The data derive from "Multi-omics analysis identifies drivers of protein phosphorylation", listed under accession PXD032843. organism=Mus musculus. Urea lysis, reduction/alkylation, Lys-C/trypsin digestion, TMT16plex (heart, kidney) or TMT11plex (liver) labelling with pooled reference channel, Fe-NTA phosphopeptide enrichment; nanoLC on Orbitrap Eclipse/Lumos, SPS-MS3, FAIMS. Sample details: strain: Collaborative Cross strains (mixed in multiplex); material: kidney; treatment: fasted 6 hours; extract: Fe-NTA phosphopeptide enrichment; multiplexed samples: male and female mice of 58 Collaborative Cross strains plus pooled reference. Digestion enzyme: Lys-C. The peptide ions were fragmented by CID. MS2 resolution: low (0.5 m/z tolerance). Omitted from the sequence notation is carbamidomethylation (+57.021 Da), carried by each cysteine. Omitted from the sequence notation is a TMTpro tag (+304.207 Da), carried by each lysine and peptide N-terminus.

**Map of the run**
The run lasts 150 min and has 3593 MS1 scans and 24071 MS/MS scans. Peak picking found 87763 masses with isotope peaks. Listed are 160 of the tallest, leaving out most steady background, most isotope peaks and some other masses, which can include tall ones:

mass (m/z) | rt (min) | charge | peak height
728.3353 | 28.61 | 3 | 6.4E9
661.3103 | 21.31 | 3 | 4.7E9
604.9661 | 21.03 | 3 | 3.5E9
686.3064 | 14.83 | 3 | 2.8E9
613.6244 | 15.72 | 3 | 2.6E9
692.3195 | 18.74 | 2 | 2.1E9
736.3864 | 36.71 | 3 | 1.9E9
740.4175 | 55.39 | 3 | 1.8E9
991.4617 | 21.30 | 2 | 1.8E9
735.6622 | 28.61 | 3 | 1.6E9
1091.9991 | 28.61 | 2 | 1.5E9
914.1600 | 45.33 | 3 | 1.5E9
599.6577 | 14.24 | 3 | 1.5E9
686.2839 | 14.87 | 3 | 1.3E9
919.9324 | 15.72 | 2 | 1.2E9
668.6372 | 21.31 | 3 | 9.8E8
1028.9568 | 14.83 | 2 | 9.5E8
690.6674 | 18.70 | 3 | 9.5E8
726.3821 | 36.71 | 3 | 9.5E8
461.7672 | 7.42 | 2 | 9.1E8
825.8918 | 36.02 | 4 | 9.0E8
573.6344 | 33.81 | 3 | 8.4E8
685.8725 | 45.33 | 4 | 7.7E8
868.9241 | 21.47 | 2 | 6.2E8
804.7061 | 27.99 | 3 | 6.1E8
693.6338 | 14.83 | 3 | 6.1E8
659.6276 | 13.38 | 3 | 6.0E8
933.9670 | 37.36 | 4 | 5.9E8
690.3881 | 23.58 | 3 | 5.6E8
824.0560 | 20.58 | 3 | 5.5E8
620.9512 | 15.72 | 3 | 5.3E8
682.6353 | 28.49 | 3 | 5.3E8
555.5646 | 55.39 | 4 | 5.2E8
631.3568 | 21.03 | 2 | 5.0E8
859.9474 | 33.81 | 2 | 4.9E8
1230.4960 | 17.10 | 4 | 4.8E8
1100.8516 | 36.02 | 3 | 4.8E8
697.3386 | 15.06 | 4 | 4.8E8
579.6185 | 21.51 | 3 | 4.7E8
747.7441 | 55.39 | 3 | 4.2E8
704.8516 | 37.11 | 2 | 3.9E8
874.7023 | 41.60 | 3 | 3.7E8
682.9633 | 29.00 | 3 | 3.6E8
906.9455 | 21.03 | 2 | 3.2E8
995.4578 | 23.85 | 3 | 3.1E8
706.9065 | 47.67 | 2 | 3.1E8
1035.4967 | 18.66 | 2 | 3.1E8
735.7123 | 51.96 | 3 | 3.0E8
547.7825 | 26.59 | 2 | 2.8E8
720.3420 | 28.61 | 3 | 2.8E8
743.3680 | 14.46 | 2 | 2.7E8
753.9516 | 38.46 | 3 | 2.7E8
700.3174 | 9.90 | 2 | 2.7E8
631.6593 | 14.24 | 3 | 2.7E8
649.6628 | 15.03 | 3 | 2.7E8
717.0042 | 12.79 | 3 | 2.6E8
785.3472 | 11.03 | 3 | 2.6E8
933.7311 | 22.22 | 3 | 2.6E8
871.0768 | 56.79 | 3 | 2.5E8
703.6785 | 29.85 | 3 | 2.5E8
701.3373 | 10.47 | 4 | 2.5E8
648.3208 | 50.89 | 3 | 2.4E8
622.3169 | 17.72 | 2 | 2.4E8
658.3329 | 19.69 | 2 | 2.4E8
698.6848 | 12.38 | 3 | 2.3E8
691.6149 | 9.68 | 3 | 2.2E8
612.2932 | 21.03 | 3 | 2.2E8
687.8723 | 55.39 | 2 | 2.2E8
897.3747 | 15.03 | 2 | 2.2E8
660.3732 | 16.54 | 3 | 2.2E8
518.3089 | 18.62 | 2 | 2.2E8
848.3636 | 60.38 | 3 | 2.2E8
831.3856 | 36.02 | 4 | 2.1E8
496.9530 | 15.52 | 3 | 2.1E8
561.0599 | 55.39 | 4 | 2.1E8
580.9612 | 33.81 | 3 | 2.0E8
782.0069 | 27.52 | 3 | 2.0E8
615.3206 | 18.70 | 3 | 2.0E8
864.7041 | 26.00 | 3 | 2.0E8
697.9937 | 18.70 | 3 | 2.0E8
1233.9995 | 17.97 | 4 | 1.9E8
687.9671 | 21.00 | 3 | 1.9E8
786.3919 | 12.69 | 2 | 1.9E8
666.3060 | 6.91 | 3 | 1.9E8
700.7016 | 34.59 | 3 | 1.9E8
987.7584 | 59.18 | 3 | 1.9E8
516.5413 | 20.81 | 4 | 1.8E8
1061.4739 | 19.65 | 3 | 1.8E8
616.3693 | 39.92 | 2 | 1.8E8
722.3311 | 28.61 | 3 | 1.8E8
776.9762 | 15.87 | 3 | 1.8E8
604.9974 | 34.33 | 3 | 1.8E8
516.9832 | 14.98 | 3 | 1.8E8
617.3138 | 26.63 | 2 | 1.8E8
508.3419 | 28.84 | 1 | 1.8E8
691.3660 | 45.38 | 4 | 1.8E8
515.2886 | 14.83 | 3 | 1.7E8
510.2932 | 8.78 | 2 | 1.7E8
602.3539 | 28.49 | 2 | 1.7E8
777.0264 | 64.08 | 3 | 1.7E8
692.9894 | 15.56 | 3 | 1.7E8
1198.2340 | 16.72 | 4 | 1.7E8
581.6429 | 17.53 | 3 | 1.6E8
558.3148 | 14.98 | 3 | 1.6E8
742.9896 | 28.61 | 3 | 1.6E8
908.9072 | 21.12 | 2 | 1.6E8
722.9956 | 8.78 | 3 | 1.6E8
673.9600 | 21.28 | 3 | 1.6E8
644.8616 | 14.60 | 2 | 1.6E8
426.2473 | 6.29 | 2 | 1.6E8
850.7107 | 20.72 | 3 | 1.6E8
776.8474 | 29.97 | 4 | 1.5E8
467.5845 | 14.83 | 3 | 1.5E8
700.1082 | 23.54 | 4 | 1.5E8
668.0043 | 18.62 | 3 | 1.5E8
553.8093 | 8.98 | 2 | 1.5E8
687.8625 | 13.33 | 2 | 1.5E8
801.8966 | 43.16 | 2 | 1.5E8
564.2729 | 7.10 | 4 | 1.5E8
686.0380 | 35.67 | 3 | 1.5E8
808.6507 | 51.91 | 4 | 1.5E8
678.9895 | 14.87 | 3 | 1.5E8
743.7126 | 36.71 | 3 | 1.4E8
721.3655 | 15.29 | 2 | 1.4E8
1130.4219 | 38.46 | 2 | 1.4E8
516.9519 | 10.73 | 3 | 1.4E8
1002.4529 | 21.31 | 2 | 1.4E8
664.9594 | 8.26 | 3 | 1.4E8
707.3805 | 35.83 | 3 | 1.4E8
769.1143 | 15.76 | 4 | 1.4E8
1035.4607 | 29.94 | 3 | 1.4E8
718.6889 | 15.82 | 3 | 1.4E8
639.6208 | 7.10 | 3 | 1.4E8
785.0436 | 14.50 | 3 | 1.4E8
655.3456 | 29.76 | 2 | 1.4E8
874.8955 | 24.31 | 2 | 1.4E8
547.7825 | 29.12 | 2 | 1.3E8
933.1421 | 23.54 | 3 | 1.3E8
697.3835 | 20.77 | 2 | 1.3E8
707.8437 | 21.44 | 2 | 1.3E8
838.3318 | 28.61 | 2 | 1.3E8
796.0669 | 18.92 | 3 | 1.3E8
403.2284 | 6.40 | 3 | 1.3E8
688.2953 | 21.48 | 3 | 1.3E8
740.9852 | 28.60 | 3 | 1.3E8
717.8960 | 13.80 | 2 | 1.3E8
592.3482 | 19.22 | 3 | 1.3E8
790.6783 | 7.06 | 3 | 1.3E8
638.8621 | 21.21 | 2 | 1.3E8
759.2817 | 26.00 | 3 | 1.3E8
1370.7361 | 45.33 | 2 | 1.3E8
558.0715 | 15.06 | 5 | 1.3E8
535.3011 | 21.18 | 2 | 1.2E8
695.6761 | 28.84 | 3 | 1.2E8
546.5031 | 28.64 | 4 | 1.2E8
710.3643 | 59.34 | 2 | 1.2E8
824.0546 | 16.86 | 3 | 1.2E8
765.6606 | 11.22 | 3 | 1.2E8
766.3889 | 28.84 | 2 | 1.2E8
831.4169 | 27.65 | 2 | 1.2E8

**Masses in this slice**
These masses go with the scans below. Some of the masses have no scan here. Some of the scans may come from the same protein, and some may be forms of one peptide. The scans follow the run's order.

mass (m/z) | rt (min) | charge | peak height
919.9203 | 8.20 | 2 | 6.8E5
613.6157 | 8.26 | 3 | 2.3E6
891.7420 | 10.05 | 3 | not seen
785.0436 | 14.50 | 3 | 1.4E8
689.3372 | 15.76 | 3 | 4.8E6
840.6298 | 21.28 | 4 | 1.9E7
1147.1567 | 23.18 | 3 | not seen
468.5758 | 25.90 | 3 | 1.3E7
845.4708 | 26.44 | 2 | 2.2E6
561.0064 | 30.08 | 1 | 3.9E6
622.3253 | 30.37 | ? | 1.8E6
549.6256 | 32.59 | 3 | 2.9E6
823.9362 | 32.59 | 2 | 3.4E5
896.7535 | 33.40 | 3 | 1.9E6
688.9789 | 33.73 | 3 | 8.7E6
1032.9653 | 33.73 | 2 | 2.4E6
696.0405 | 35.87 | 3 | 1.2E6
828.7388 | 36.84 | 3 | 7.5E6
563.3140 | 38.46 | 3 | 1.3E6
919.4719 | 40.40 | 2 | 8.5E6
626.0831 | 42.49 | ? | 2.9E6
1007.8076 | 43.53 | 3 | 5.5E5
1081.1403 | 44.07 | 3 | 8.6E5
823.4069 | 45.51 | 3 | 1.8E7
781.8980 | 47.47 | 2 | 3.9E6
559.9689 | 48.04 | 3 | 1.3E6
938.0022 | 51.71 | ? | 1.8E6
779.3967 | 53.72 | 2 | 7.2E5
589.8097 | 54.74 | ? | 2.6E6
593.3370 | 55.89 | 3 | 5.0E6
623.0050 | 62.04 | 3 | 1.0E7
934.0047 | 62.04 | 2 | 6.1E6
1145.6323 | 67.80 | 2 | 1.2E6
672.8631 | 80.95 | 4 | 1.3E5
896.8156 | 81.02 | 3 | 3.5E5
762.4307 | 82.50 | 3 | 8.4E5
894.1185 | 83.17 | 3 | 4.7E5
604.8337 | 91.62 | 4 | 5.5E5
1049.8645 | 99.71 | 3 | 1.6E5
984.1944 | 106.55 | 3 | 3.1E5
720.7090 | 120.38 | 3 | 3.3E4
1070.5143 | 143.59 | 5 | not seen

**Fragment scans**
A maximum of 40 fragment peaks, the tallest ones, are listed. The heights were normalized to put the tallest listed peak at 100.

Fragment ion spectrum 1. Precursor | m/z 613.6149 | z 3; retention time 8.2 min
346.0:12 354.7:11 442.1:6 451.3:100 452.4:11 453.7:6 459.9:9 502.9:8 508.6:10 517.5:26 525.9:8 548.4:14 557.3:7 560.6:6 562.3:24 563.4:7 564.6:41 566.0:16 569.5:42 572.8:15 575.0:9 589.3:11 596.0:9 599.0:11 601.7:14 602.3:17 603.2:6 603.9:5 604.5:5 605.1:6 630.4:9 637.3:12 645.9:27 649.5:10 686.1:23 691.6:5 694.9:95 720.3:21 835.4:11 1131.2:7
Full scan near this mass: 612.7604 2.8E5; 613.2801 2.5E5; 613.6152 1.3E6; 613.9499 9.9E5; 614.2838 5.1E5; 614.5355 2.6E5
Peak identities: 451.3 y1, 354.7 y3(2+), 502.9 y5(2+), 560.6 y6(2+), 596.0 y7(2+), 649.5 b3, 720.3 b4, 835.4 b5, 508.6 b6(2+), 566.0 b7(2+), 630.4 b8(2+), 694.9 b9(2+), 562.3 y2-18, 453.7 y5-98(2+), 603.9 y8-98(2+), 459.9 b6-98(2+), 517.5 b7-98(2+), 557.3 b7-18(2+), 645.9 b9-98(2+), 452.4 y1 iso1
What it could be:
1) DDNADT[Phospho]DQEK, near certain, 99%

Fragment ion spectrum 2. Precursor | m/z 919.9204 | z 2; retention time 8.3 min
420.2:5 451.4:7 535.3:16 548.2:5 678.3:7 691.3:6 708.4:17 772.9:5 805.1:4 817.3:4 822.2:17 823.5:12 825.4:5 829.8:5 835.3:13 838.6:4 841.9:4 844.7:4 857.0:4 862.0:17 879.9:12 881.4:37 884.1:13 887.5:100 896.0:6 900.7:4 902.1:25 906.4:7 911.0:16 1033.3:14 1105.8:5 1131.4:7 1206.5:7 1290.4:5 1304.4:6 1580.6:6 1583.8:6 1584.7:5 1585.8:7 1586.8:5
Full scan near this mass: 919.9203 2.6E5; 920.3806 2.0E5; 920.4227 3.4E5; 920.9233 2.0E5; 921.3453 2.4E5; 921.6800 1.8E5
Peak identities: 451.4 y1, 708.4 y3, 823.5 y4, 420.2 b1, 535.3 b2, 835.3 b5, 1131.4 b7, 691.3 y3-17, 906.4 y5-98, 1206.5 y8-98, 817.3 b5-18, 1033.3 b7-98, 1290.4 b9-98, 911.0 precursor-18(2+)
What it could be:
1) DDNADT[Phospho]DQEK, near certain, 99%

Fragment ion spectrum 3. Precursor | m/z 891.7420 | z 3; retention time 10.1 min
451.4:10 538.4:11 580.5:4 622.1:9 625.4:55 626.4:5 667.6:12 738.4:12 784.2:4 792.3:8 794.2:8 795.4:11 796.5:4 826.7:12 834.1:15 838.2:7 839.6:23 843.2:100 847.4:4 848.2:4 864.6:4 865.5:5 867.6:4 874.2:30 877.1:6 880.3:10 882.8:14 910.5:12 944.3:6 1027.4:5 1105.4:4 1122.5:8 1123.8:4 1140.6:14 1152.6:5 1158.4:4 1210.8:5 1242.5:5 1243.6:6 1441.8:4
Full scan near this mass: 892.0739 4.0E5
Peak identities: 451.4 y1, 538.4 y2, 795.4 y4, 1242.5 b8, 622.1 b8(2+), 864.6 y5-98, 944.3 y5-18, 1122.5 y7-98, 847.4 b12-18(2+), 667.6 y8(2+) or y9-98(2+), 796.5 y4 iso1
What it could be:
1) VQHNGNCQPNEES[Phospho]PCSK, very likely, 90%

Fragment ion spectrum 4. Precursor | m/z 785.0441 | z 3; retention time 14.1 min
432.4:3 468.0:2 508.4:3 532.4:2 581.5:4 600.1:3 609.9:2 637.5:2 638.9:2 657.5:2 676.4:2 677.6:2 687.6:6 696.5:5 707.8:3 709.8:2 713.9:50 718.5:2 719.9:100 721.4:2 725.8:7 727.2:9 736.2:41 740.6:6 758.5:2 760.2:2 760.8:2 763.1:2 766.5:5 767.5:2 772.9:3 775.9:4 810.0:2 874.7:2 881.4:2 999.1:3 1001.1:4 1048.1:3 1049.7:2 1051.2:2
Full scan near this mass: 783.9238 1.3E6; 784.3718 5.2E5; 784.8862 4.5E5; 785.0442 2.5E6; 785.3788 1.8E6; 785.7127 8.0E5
Peak identities: 508.4 y2, 581.5 b5(2+), 609.9 b6(2+), 432.4 b3-98(2+), 532.4 b5-98(2+)
What it could be:
1) KGS[Phospho]AEGSS[Phospho]DEEGK, likely, 65%
2) KGS[Phospho]AEGS[Phospho]SDEEGK, long shot, 25%
The site of the modification is ambiguous.

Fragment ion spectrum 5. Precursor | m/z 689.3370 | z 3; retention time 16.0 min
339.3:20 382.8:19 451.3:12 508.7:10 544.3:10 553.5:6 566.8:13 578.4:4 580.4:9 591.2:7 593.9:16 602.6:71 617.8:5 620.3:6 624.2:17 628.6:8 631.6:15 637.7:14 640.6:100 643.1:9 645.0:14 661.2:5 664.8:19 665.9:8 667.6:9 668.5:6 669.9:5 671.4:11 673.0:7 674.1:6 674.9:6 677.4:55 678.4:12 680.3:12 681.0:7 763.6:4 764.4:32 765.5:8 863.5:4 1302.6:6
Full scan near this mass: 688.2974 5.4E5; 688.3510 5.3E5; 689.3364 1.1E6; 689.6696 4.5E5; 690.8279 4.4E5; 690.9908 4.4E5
Peak identities: 451.3 y1, 580.4 y2, 677.4 y3, 339.3 y3(2+), 764.4 y4, 382.8 y4(2+), 863.5 y5, 617.8 y9(2+), 661.2 y10(2+), 578.4 b3, 566.8 b8(2+), 602.6 b9(2+), 1302.6 b10, 553.5 b9-98(2+), 678.4 y3 iso1, 765.5 y4 iso1
What it could be:
1) SDAS[Phospho]SDQGAVSPEK, toss-up, 45%
2) SDASS[Phospho]DQGAVSPEK, toss-up, 45%
3) S[Phospho]DASSDQGAVSPEK, long shot, 5%
The site of the modification is ambiguous.

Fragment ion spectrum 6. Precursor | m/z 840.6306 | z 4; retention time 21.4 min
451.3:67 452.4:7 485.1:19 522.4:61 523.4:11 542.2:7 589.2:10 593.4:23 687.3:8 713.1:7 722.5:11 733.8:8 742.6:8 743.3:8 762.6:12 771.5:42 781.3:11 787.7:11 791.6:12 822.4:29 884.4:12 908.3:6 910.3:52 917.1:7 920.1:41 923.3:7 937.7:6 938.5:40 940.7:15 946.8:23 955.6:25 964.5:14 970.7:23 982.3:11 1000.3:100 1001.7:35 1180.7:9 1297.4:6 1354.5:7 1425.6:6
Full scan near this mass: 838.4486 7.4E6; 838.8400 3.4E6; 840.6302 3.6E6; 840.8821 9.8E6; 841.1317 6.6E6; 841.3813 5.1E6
Peak identities: 451.3 y1, 522.4 y2, 593.4 y3, 713.1 y10(2+), 910.3 y14(2+), 938.5 y15(2+), 1180.7 y20(2+), 687.3 b3, 1000.3 b6, 982.3 b6-18, 722.5 y4 or b12-98(2+), 452.4 y1 iso1, 523.4 y2 iso1
What it could be:
1) NST[Phospho]PSEPDSGQGPPAEEEEGEEEAAK, toss-up, 40%
2) NS[Phospho]TPSEPDSGQGPPAEEEEGEEEAAK, long shot, 30%
3) NSTPSEPDS[Phospho]GQGPPAEEEEGEEEAAK, long shot, 15%
4) NSTPS[Phospho]EPDSGQGPPAEEEEGEEEAAK, long shot, 5%
The site of the modification is ambiguous.

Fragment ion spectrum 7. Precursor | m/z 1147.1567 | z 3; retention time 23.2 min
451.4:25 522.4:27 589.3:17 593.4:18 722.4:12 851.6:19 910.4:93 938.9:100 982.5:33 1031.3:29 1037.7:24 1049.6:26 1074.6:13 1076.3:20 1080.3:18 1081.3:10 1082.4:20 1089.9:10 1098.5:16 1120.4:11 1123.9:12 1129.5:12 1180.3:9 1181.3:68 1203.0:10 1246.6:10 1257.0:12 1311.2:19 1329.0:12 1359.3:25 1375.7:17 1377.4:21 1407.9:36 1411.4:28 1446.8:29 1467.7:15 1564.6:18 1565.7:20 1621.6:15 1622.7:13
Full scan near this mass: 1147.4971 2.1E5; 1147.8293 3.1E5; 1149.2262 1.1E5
Peak identities: 451.4 y1, 522.4 y2, 593.4 y3, 722.4 y4, 851.6 y5, 1037.7 y7, 910.4 y14(2+), 938.9 y15(2+), 1031.3 y17(2+), 1074.6 y18(2+), 1080.3 b6, 589.3 b7(2+), 1564.6 b11, 1621.6 b12, 982.5 b6-98, 1081.3 b6 iso1, 1565.7 b11 iso1, 1622.7 b12 iso1
What it could be:
1) NS[Phospho]T[Phospho]PSEPDSGQGPPAEEEEGEEEAAK, toss-up, 45%
2) NST[Phospho]PS[Phospho]EPDSGQGPPAEEEEGEEEAAK, long shot, 25%
3) NS[Phospho]TPS[Phospho]EPDSGQGPPAEEEEGEEEAAK, long shot, 10%
4) something else, long shot, 20%
The site of the modification is ambiguous.

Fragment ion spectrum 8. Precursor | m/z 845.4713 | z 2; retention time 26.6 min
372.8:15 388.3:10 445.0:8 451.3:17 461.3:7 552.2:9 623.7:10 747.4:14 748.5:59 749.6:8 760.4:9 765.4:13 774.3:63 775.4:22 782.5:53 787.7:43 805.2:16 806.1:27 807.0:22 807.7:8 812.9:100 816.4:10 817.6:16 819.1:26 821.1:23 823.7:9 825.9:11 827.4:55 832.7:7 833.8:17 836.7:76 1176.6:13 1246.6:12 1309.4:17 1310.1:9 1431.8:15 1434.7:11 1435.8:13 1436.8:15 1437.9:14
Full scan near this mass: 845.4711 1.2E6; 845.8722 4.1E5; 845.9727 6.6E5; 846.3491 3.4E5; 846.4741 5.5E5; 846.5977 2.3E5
Peak identities: 451.3 y1, 552.2 y2, 748.5 y4, 461.3 b1, 817.6 y5-98, 747.4 a3, 836.7 precursor-18(2+), 749.6 y4 iso1
What it could be:
1) RWQS[Phospho]PVTK, likely, 75%
2) something else, long shot, 25%

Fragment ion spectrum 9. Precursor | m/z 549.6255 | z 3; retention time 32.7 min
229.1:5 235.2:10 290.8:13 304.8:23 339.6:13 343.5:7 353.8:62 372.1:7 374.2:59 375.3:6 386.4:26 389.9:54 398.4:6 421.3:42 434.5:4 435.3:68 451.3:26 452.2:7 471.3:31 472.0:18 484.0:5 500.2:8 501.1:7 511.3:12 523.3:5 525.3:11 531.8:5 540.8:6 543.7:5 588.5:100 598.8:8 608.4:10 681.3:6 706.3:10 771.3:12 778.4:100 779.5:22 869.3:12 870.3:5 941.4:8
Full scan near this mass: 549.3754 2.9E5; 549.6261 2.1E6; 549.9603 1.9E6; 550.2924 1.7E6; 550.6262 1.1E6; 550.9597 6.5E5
Peak identities: 451.3 y1, 681.3 y3, 778.4 y4, 389.9 y4(2+), 941.4 y5, 588.5 y7(2+), 706.3 b3, 353.8 b3(2+), 869.3 b4, 435.3 b4(2+), 484.0 b5(2+), 598.8 b7(2+), 608.4 b3-98, 304.8 b3-98(2+), 771.3 b4-98, 386.4 b4-98(2+), 500.2 b6-98(2+), 471.3 y5(2+) or b2-98, 543.7 precursor-18(3+), 452.2 y1 iso1, 779.5 y4 iso1, 870.3 b4 iso1
What it could be:
1) S[Phospho]PHYPMVK, near certain, 99%

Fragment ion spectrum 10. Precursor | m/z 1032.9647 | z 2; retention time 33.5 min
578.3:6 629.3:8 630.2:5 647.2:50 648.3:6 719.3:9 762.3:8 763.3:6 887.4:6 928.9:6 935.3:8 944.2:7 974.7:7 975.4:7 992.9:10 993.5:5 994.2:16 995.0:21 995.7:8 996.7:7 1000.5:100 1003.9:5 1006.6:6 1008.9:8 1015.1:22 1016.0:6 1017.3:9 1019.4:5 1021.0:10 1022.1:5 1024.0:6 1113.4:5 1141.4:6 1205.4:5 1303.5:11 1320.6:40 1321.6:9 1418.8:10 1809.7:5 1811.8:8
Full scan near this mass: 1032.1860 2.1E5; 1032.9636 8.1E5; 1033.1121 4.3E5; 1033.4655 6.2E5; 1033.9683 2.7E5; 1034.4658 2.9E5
Peak identities: 647.2 y5, 762.3 y6, 1320.6 y11, 578.3 b3, 1303.5 b9, 1418.8 b10, 629.3 y5-18, 1024.0 precursor-18(2+), 648.3 y5 iso1, 1321.6 y11 iso1
What it could be:
1) GSES[Phospho]PNSFLDQESQR, likely, 75%
2) GSESPNS[Phospho]FLDQESQR, long shot, 5%
3) something else, long shot, 20%
The site of the modification is ambiguous.

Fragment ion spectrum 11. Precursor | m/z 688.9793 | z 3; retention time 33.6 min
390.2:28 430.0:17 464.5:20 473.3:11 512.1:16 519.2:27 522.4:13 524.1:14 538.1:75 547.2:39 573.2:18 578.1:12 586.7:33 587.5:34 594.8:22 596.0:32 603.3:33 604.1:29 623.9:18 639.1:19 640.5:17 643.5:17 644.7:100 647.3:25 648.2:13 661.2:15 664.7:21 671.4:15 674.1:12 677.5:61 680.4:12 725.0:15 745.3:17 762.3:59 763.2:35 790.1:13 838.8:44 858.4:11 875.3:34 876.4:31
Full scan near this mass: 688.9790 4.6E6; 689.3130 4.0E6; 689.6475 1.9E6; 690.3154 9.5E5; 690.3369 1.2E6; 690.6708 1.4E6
Peak identities: 390.2 y3, 519.2 y4, 647.3 y5, 762.3 y6, 875.3 y7, 512.1 y8(2+), 745.3 b4, 522.4 b7(2+), 596.0 b8(2+), 838.8 b12(2+), 473.3 b7-98(2+), 586.7 b8-18(2+), 643.5 b9-18(2+), 725.0 b11-98(2+), 603.3 b9-98(2+) or y10-18(2+), 661.2 y11(2+) or b10-98(2+), 858.4 b6-98 or y7-17, 648.2 y5 iso1, 763.2 y6 iso1
What it could be:
1) GSES[Phospho]PNSFLDQESQR, likely, 65%
2) GSESPNS[Phospho]FLDQESQR, long shot, 25%
3) GS[Phospho]ESPNSFLDQESQR, long shot, 10%
The site of the modification is ambiguous.

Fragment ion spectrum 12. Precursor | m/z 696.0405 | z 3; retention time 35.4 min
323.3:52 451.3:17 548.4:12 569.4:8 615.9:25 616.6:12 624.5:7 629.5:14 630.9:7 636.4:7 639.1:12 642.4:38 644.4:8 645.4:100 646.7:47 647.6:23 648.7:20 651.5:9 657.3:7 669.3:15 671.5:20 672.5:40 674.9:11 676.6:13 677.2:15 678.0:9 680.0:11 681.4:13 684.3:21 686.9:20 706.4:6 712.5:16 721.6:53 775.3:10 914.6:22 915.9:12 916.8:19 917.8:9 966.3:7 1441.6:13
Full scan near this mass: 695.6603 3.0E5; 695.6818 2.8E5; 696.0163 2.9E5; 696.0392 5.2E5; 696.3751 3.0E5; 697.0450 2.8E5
Peak identities: 451.3 y1, 548.4 y2, 645.4 y3, 323.3 y3(2+), 706.4 b5, 629.5 b10(2+), 1441.6 b12, 721.6 b12(2+), 775.3 b6-98, 615.9 b11-98(2+), 672.5 b12-98(2+), 712.5 b12-18(2+)
What it could be:
1) TGATAS[Phospho]PSAEALPPK, likely, 70%
2) TGATASPS[Phospho]AEALPPK, long shot, 20%
The site of the modification is ambiguous.

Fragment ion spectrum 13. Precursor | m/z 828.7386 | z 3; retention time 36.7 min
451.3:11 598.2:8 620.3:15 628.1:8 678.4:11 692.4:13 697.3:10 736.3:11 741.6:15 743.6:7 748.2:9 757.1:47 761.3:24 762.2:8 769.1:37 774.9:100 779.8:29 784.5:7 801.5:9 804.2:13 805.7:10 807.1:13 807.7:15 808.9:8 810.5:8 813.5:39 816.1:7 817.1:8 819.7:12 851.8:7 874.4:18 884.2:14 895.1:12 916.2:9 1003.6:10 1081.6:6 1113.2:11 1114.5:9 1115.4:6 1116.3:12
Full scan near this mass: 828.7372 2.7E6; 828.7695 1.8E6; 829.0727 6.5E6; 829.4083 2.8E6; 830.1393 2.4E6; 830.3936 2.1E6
Peak identities: 451.3 y1, 598.2 y2, 761.3 y3, 874.4 y4, 1003.6 y5, 736.3 y9(2+), 620.3 b3, 741.6 b11(2+), 805.7 b12(2+), 884.2 y13-98(2+), 757.1 b12-98(2+), 813.5 b13-98(2+), 895.1 b14-98(2+), 692.4 y8(2+) or b11-98(2+), 762.2 y3 iso1
What it could be:
1) SLDGAS[Phospho]VSENHEIYM[Oxidation]K, likely, 70%
2) SLDGASVS[Phospho]ENHEIYM[Oxidation]K, long shot, 30%
The site of the modification is ambiguous.

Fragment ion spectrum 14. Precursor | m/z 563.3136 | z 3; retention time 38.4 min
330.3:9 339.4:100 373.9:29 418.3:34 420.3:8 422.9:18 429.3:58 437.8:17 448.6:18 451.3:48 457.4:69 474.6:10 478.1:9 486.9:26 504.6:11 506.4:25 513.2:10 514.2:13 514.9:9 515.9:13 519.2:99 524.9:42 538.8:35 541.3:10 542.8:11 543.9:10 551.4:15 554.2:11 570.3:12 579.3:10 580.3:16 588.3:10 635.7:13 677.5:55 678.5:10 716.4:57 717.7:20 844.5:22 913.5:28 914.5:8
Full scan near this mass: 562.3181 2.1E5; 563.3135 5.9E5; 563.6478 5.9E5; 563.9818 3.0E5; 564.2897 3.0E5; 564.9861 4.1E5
Peak identities: 451.3 y1, 580.3 y2, 677.5 y3, 339.4 y3(2+), 486.9 y5(2+), 579.3 y7(2+), 635.7 y8(2+), 418.3 b1, 588.3 b3, 716.4 b4, 373.9 y4-98(2+), 437.8 y5-98(2+), 913.5 b6-98, 457.4 b6-98(2+), 422.9 y4(2+) or b5(2+), 844.5 b5 or y4, 678.5 y3 iso1, 914.5 b6-98 iso1
What it could be:
1) ILGQQS[Phospho]PEK, near certain, 99%

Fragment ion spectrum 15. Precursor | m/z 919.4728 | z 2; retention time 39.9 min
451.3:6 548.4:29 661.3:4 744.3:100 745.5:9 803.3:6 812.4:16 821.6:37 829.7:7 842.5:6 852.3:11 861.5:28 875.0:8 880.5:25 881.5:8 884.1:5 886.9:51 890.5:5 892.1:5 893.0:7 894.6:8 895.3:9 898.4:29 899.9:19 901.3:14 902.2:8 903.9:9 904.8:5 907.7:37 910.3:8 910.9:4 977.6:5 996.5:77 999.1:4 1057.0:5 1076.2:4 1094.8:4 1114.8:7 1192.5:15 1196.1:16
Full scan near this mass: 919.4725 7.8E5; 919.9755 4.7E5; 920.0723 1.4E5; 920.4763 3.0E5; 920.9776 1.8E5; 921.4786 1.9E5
Peak identities: 451.3 y1, 996.5 y6, 661.3 b4, 842.5 b5, 898.4 y6-98, 744.3 b5-98, 548.4 b3 or y2, 1192.5 b9-98 or y8-98, 745.5 b5-98 iso1
What it could be:
1) VGSLT[Phospho]PPSS[Phospho]PK, toss-up, 55%
2) VGS[Phospho]LTPPSS[Phospho]PK, long shot, 25%
3) VGSLT[Phospho]PPS[Phospho]SPK, long shot, 10%
The site of the modification is ambiguous.

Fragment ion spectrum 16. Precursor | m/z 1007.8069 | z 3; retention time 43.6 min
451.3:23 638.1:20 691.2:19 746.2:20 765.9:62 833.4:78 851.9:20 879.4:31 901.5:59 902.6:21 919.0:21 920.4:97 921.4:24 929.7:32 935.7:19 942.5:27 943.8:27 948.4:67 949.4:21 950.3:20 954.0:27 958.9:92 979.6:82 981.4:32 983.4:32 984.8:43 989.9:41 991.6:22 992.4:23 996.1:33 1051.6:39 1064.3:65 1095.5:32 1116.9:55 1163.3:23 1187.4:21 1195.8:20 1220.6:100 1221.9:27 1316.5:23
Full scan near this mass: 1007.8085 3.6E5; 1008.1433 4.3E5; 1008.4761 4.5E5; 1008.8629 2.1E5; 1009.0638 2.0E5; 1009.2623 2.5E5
Peak identities: 451.3 y1, 1064.3 y6, 1163.3 y7, 1220.6 y8, 746.2 y11(2+), 1051.6 y17(2+), 1095.5 y18(2+), 691.2 b3, 833.4 b5, 920.4 b6, 1187.4 b9, 1316.5 b10, 765.9 b12(2+), 851.9 b14(2+), 901.5 b15(2+), 979.6 b17(2+), 879.4 y5-98, 921.4 b6 iso1
What it could be:
1) EEQAASPVAEDVGDVGVSS[Phospho]DDEK, likely, 70%
2) EEQAASPVAEDVGDVGVS[Phospho]SDDEK, long shot, 30%
The site of the modification is ambiguous.

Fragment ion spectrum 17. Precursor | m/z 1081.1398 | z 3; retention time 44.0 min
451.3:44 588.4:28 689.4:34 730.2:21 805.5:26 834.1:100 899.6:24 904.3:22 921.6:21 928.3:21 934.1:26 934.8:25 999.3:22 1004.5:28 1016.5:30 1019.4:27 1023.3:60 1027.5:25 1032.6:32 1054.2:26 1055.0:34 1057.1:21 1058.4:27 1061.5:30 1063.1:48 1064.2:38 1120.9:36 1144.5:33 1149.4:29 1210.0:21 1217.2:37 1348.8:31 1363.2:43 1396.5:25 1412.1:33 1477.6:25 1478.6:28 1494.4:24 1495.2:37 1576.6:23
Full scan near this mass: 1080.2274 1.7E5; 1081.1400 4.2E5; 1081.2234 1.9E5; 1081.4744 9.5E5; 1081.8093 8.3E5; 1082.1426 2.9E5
Peak identities: 451.3 y1, 588.4 y2, 689.4 y3, 805.5 y11(2+), 834.1 y12(2+), 934.1 y14(2+), 1063.1 y16(2+), 1120.9 y17(2+), 1412.1 y22(2+), 1396.5 b22(2+), 1054.2 y16-18(2+), 904.3 b6-98, 1019.4 b7-98, 1477.6 b11-98, 1478.6 b11-98 iso1
What it could be:
1) DGS[Phospho]EQTDEEAEGPFSDDEMVTHK, likely, 75%
2) DGSEQT[Phospho]DEEAEGPFSDDEMVTHK, long shot, 15%
The site of the modification is ambiguous.

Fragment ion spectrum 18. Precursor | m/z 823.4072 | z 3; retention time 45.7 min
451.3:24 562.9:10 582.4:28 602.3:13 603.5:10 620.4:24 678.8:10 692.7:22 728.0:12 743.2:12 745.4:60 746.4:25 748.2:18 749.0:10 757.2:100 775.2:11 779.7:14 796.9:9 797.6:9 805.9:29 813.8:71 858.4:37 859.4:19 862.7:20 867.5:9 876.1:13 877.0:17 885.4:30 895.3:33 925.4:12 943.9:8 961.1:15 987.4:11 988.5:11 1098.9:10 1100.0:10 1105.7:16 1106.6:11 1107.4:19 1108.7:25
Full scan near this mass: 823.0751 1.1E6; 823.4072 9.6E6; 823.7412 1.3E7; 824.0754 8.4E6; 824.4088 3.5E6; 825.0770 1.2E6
Peak identities: 451.3 y1, 582.4 y2, 745.4 y3, 858.4 y4, 562.9 y6(2+), 728.0 y9(2+), 925.4 y13(2+), 620.4 b3, 805.9 b12(2+), 862.7 b13(2+), 943.9 b14(2+), 876.1 y13-98(2+), 602.3 b3-18, 757.2 b12-98(2+), 796.9 b12-18(2+), 813.8 b13-98(2+), 895.3 b14-98(2+), 746.4 y3 iso1, 859.4 y4 iso1
What it could be:
1) SLDGAS[Phospho]VSENHEIYMK, likely, 80%
2) SLDGASVS[Phospho]ENHEIYMK, long shot, 10%
The site of the modification is ambiguous.

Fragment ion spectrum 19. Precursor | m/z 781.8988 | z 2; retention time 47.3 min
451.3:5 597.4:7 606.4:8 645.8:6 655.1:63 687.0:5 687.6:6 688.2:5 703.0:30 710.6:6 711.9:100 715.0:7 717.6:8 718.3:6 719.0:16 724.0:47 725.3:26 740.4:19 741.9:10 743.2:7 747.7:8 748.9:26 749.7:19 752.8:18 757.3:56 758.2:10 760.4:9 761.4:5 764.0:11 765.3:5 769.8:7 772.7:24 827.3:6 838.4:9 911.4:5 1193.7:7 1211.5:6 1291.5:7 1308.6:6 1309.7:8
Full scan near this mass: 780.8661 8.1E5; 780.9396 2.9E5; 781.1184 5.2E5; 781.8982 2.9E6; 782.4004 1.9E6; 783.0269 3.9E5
Peak identities: no assignments
What it could be: unidentified

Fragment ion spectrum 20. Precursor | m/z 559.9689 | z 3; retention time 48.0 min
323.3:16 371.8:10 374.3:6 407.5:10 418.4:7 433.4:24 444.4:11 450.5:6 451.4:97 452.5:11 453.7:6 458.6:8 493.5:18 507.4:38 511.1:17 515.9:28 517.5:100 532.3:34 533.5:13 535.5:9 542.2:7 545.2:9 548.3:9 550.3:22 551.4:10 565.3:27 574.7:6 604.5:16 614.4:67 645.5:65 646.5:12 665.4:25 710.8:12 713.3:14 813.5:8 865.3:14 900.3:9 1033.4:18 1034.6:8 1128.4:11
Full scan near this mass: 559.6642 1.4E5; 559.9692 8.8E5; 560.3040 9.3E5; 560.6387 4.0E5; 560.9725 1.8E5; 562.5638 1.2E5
Peak identities: 451.4 y1, 548.3 y2, 418.4 b1, 517.5 b2, 813.5 b4, 407.5 b4(2+), 900.3 b5, 614.4 b8(2+), 532.3 y7-98(2+), 565.3 b8-98(2+), 433.4 y5(2+) or y1-18, 452.5 y1 iso1
What it could be:
1) LVES[Phospho]SETPK, likely, 75%
2) IAES[Phospho]DIDVK, long shot, 10%
3) LVESS[Phospho]ETPK, long shot, 5%

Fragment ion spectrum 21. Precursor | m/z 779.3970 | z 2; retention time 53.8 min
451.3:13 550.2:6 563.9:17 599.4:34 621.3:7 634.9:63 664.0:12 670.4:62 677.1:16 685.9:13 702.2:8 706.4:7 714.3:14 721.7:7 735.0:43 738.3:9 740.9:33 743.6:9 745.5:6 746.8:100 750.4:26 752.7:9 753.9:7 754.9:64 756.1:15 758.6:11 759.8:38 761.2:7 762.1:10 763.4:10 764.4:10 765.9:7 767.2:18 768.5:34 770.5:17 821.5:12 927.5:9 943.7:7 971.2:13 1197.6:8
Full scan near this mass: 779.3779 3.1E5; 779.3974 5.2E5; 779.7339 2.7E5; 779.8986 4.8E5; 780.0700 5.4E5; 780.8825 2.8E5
Peak identities: 927.5 b5, 1197.6 b8, 770.5 precursor-18(2+)
What it could be:
1) S[Phospho]TQLLQAAAAEA, long shot, 35%
2) ST[Phospho]QLLQAAAAEA, long shot, 25%
3) something else, toss-up, 40%
The site of the modification is ambiguous.

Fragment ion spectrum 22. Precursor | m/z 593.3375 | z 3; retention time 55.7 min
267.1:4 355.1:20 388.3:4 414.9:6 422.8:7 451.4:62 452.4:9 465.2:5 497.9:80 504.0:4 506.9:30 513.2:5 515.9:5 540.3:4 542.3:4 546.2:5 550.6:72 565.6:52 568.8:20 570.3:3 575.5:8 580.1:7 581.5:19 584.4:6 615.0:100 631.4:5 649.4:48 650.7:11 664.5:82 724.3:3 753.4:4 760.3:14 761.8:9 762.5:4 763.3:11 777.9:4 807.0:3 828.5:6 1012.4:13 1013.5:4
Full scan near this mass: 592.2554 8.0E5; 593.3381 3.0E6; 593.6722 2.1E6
Peak identities: 451.4 y1, 550.6 y2, 649.4 y3, 828.5 b5, 414.9 b5(2+), 465.2 b6(2+), 515.9 b7(2+), 565.6 b8(2+), 615.0 b9(2+), 664.5 b10(2+), 631.4 y3-18, 506.9 b7-18(2+), 452.4 y1 iso1
What it could be:
1) S[Phospho]GDALTTVVVK, likely, 70%
2) something else, long shot, 30%

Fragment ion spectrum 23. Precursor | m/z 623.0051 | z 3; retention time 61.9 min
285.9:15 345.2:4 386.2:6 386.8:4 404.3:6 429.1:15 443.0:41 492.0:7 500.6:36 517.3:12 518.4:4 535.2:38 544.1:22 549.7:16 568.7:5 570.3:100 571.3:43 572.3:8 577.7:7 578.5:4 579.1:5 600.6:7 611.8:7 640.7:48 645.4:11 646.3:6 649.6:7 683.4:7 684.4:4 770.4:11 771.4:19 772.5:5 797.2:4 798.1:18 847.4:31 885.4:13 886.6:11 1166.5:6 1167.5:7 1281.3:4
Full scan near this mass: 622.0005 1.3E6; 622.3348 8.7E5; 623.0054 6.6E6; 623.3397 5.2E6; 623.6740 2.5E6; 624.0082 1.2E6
Peak identities: 345.2 y3, 570.3 y5, 285.9 y5(2+), 770.4 y7, 885.4 y8, 443.0 y8(2+), 611.8 y11(2+), 404.3 b1, 517.3 b2, 645.4 b3, 549.7 b7(2+), 847.4 b13(2+), 771.4 b5-98, 500.6 b7-98(2+), 1166.5 b8-18, 1167.5 b8-17, 544.1 b8-98(2+), 600.6 b9-98(2+), 798.1 b13-98(2+), 518.4 b2 iso1, 571.3 y5 iso1, 646.3 b3 iso1, 772.5 b5-98 iso1
What it could be:
1) VIQGS[Phospho]LDSLPQAVR, near certain, 99%

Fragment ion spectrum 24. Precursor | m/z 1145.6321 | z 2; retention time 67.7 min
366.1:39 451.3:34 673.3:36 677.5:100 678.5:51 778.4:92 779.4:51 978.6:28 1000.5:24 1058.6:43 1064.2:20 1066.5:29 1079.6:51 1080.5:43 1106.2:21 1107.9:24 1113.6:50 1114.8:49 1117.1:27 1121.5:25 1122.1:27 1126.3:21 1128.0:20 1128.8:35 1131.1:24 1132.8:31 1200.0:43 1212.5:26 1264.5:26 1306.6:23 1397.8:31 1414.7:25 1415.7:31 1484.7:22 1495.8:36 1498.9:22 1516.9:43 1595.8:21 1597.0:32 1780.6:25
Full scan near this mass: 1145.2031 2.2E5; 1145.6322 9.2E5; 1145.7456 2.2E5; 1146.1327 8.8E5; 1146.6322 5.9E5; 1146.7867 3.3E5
Peak identities: 451.3 y1, 677.5 y3, 778.4 y4, 978.6 y6, 1079.6 y7, 1000.5 b7-98, 1113.6 b8-98, 1414.7 b11-98, 1595.8 b12-18, 678.5 y3 iso1, 779.4 y4 iso1, 1080.5 y7 iso1
What it could be:
1) GIS[Phospho]QTNLITTVTPEK, toss-up, 45%
2) GISQT[Phospho]NLITTVTPEK, toss-up, 40%
The site of the modification is ambiguous.

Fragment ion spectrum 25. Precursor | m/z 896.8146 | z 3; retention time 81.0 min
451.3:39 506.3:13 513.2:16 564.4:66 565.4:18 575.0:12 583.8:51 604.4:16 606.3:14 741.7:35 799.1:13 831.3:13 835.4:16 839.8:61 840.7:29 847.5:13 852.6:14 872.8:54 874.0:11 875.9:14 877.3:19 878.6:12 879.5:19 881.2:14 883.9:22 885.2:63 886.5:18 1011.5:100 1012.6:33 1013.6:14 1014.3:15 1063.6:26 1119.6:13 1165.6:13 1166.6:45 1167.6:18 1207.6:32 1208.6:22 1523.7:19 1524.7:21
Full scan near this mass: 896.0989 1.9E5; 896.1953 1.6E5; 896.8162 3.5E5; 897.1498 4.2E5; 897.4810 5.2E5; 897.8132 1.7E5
Peak identities: 451.3 y1, 564.4 y2, 1165.6 y8, 583.8 y8(2+), 741.7 y11(2+), 839.8 y13(2+), 1011.5 b6, 1207.6 b8, 604.4 b8(2+), 1523.7 b11, 1119.6 b18(2+), 606.3 b3-98, 835.4 b13-98(2+), 1014.3 b17-98(2+), 565.4 y2 iso1, 1012.6 b6 iso1, 1208.6 b8 iso1, 1524.7 b11 iso1
What it could be:
1) AM[Oxidation]T[Phospho]PPLPVSTQPFSNGVLK, very likely, 90%

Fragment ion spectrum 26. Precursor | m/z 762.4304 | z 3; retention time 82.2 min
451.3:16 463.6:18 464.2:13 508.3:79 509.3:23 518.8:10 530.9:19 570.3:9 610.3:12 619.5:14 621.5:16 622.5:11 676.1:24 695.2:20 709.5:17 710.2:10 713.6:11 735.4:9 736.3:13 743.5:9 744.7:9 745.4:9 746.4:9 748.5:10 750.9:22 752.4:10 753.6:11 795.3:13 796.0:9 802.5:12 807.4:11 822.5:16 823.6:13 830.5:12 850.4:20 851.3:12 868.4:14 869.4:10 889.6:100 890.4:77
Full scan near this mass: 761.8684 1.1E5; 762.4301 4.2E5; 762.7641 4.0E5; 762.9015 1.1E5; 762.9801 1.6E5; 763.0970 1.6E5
Peak identities: 451.3 y1, 508.3 y2, 621.5 y3, 822.5 y5, 709.5 y12(2+), 802.5 y14(2+), 868.4 b5, 619.5 b10(2+), 676.1 b11(2+), 889.6 b15(2+), 570.3 b10-98(2+), 509.3 y2 iso1, 869.4 b5 iso1
What it could be:
1) S[Phospho]PISVPGGSALISNLGK, very likely, 85%
2) SPIS[Phospho]VPGGSALISNLGK, long shot, 5%
The site of the modification is ambiguous.

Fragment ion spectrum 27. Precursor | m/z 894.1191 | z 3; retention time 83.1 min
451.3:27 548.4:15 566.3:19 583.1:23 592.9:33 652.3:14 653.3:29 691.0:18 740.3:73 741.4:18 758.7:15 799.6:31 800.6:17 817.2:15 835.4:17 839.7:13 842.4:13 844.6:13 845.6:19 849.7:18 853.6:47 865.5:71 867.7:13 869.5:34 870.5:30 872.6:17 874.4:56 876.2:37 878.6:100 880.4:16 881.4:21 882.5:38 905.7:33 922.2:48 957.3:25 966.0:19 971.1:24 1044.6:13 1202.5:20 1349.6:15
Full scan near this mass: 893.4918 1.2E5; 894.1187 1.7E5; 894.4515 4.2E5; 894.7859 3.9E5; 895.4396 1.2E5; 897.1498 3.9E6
Peak identities: 451.3 y1, 566.3 y2, 653.3 y3, 740.3 y4, 652.3 b3, 957.3 b6, 1044.6 b7, 1202.5 b9, 1349.6 b10, 971.1 b15(2+), 835.4 y5-18, 691.0 y10-98(2+), 592.9 b9-18(2+), 865.5 b14-98(2+), 922.2 b15-98(2+), 758.7 b11(2+) or b12-98(2+), 853.6 y5 or y13-18(2+), 741.4 y4 iso1
What it could be:
1) SPYFSASSAFS[Phospho]PTILSSDK, very likely, 95%

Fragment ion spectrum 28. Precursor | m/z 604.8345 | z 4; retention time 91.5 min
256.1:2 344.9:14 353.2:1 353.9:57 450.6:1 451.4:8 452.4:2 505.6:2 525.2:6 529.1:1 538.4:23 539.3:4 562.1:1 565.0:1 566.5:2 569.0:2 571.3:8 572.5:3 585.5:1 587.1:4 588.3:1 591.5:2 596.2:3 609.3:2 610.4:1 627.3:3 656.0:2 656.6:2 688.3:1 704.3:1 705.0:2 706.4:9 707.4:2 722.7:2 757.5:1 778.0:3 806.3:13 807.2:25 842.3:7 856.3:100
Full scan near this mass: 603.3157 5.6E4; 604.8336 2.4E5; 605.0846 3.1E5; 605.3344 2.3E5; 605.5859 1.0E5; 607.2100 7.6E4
Peak identities: 451.4 y1, 538.4 y2, 706.4 y4, 353.9 y4(2+), 842.3 y13(2+), 778.0 b11(2+), 806.3 b12(2+), 856.3 b13(2+), 344.9 y4-18(2+), 807.2 b13-98(2+), 452.4 y1 iso1, 539.3 y2 iso1, 707.4 y4 iso1
What it could be:
1) ILSDVTHS[Phospho]AVFGVPASK, likely, 65%
2) ILSDVT[Phospho]HSAVFGVPASK, long shot, 20%
3) ILS[Phospho]DVTHSAVFGVPASK, long shot, 10%
The site of the modification is ambiguous.

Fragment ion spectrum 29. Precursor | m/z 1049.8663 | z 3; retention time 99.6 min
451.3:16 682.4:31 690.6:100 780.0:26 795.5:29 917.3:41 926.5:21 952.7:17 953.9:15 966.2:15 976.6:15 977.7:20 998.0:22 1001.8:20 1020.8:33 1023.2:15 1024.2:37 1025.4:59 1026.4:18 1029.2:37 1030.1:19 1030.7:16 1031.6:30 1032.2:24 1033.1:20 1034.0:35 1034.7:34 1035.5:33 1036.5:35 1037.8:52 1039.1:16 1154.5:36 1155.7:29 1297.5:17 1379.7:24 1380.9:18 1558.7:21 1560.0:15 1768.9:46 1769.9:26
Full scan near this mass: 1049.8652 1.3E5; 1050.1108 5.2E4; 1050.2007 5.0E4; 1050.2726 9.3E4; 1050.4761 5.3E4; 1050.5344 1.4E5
Peak identities: 682.4 y6, 926.5 y8, 1154.5 y10, 1379.7 y12, 690.6 y12(2+), 795.5 y14(2+), 917.3 y16(2+), 1024.2 y18(2+), 1558.7 b11, 1768.9 b13, 1297.5 b9-18, 1155.7 y10 iso1, 1380.9 y12 iso1, 1769.9 b13 iso1
What it could be:
1) ENSGS[Phospho]LETINEPIPQPMPFPPSIIR, toss-up, 45%
2) ENS[Phospho]GSLETINEPIPQPMPFPPSIIR, toss-up, 40%
3) something else, long shot, 15%
The site of the modification is ambiguous.

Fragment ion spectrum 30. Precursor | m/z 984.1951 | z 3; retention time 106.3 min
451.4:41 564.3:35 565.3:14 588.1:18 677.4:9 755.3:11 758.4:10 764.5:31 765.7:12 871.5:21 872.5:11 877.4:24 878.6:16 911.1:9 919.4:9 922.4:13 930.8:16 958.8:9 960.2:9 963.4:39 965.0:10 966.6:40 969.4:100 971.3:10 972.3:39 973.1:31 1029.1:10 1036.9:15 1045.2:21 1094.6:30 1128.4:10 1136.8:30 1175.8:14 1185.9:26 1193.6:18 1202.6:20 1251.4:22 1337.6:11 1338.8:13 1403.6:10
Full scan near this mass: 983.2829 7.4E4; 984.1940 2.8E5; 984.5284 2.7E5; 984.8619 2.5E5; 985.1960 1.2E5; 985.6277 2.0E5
Peak identities: 451.4 y1, 564.3 y2, 677.4 y3, 764.5 y4, 758.4 b4, 871.5 b5, 1337.6 b9, 755.3 b11(2+), 1045.2 b17-98(2+), 565.3 y2 iso1, 872.5 b5 iso1
What it could be:
1) QEPVISESYNGST[Phospho]PSILSLIK, toss-up, 55%
2) QEPVISESYNGS[Phospho]TPSILSLIK, long shot, 20%
3) QEPVISESYNGSTPS[Phospho]ILSLIK, long shot, 15%
The site of the modification is ambiguous.

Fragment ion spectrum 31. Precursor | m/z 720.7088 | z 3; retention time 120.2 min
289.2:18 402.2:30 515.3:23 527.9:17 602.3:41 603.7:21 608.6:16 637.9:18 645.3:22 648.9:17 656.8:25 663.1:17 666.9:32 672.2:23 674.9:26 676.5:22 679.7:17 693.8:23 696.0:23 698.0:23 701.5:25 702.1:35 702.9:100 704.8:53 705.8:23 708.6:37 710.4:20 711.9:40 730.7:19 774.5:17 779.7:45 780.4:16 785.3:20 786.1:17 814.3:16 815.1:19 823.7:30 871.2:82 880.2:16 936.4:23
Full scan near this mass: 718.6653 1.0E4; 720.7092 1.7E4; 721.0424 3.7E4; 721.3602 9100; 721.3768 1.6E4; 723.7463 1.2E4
Peak identities: 289.2 y2, 402.2 y3, 515.3 y4, 602.3 y5, 701.5 y6, 779.7 b11(2+), 823.7 b12(2+), 880.2 b13(2+), 936.4 b14(2+), 656.8 b9-18(2+), 774.5 b5-18 or b12-98(2+)
What it could be:
1) SSLISS[Phospho]LEEEVSILNR, long shot, 30%
2) SS[Phospho]LISSLEEEVSILNR, long shot, 30%
3) SSLIS[Phospho]SLEEEVSILNR, long shot, 15%
4) S[Phospho]SLISSLEEEVSILNR, long shot, 10%
The site of the modification is ambiguous.

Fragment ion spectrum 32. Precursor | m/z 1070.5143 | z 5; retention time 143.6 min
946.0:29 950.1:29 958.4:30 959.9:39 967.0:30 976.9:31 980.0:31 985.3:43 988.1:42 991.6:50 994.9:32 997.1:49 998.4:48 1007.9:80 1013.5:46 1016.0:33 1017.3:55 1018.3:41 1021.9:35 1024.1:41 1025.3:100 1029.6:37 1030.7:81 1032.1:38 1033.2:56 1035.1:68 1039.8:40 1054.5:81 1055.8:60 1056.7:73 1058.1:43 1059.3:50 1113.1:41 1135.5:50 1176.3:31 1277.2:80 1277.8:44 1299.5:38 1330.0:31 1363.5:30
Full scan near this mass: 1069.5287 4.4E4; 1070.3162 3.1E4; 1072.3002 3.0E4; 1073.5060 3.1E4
Peak identities: no assignments
What it could be: unidentified

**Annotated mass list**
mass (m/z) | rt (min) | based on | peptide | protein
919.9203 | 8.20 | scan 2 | DDNADT[Phospho]DQEK | Kif21a
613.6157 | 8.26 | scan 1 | DDNADT[Phospho]DQEK | Kif21a
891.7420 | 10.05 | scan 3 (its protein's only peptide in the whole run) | VQHNGNCQPNEES[Phospho]PCSK | Srek1 (rests on one peptide)
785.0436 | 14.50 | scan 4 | KGS[Phospho]AEGSS[Phospho]DEEGK (site uncertain) | Hdgf
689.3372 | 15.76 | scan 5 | SDAS[Phospho]SDQGAVSPEK (site uncertain) | Bltp3a
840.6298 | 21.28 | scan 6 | NST[Phospho]PSEPDSGQGPPAEEEEGEEEAAK (site uncertain) | Hdgf
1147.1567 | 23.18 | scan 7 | NS[Phospho]T[Phospho]PSEPDSGQGPPAEEEEGEEEAAK (site uncertain) | Hdgf
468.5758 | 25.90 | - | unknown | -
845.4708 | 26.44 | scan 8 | RWQS[Phospho]PVTK (uncertain) | Srrm1, if the peptide is right
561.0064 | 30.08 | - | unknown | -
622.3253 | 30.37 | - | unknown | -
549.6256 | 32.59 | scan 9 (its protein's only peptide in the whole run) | S[Phospho]PHYPMVK | Snip1 (rests on one peptide)
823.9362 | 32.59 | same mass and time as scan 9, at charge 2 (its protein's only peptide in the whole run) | S[Phospho]PHYPMVK | Snip1 (rests on one peptide)
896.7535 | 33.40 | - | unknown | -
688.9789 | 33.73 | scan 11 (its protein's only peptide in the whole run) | GSES[Phospho]PNSFLDQESQR (site uncertain) | Cnksr3 (rests on one peptide)
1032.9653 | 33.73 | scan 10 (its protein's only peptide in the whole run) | GSES[Phospho]PNSFLDQESQR (site uncertain) | Cnksr3 (rests on one peptide)
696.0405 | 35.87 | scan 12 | TGATAS[Phospho]PSAEALPPK (site uncertain) | Akap1
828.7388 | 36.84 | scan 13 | SLDGAS[Phospho]VSENHEIYM[Oxidation]K (site uncertain) | Epb41l3
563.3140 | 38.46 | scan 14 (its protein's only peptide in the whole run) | ILGQQS[Phospho]PEK | Arid4a (rests on one peptide)
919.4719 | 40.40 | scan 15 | VGSLT[Phospho]PPSS[Phospho]PK (site uncertain) | Aak1
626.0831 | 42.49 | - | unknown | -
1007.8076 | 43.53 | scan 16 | EEQAASPVAEDVGDVGVSS[Phospho]DDEK (site uncertain) | Lpin2
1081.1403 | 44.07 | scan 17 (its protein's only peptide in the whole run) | DGS[Phospho]EQTDEEAEGPFSDDEMVTHK (site uncertain) | Reep3 (rests on one peptide)
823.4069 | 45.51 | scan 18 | SLDGAS[Phospho]VSENHEIYMK (site uncertain) | Epb41l3
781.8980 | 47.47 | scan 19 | unknown | -
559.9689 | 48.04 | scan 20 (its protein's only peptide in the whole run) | LVES[Phospho]SETPK (uncertain) | Elfn1, if the peptide is right (rests on one peptide)
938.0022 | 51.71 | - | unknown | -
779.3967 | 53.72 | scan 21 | S[Phospho]TQLLQAAAAEA (only a guess) | Aak1, if the peptide is right
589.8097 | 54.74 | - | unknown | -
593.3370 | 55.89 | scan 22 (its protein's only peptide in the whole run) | S[Phospho]GDALTTVVVK (uncertain) | Snip1, if the peptide is right (rests on one peptide)
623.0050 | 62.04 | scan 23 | VIQGS[Phospho]LDSLPQAVR | Pck1
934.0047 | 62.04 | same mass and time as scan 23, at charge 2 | VIQGS[Phospho]LDSLPQAVR | Pck1
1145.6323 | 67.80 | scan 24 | GIS[Phospho]QTNLITTVTPEK (site uncertain) | Epb41l3
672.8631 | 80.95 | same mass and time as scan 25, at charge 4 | AM[Oxidation]T[Phospho]PPLPVSTQPFSNGVLK | Akap1
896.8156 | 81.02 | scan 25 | AM[Oxidation]T[Phospho]PPLPVSTQPFSNGVLK | Akap1
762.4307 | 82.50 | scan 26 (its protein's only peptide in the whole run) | S[Phospho]PISVPGGSALISNLGK (site uncertain) | Hcfc1 (rests on one peptide)
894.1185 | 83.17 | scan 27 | SPYFSASSAFS[Phospho]PTILSSDK | Kif21a
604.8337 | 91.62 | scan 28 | ILSDVTHS[Phospho]AVFGVPASK (site uncertain) | Aak1
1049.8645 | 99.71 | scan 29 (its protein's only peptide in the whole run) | ENSGS[Phospho]LETINEPIPQPMPFPPSIIR (site uncertain) | Magi3 (rests on one peptide)
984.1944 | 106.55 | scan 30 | QEPVISESYNGST[Phospho]PSILSLIK (site uncertain) | Dmxl1
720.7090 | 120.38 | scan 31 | SSLISS[Phospho]LEEEVSILNR (site uncertain) | Numa1
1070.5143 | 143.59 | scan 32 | unknown | -

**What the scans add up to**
- Scans 1, 2 and 27: 2 peptides of Kinesin-like protein KIF21A (Kif21a, Q9QXL2). These scans cover residues 514-532 and 576-585 of its 1672 residues.
- Scans 4, 6 and 7: 2 peptides of Hepatoma-derived growth factor (Hdgf, P51859). These scans cover residues 126-138 and 198-223 of its 237 residues.
- Scans 12 and 25: 2 peptides of A-kinase anchor protein 1, mitochondrial (Akap1, O08715). These scans cover residues 373-387 and 485-503 of its 857 residues.
- Scans 13, 18 and 24: 2 peptides of Erythrocyte membrane protein band 4.1 like 3 (Epb41l3, A0A5F8MPE1). These scans cover residues 309-324 and 342-356 of its 1052 residues.
- Scans 15 and 28: 2 peptides of AP2-associated protein kinase 1 (Aak1, Q3UHJ0). These scans cover residues 614-624 and 633-649 of its 959 residues. Scan 21 may belong here too.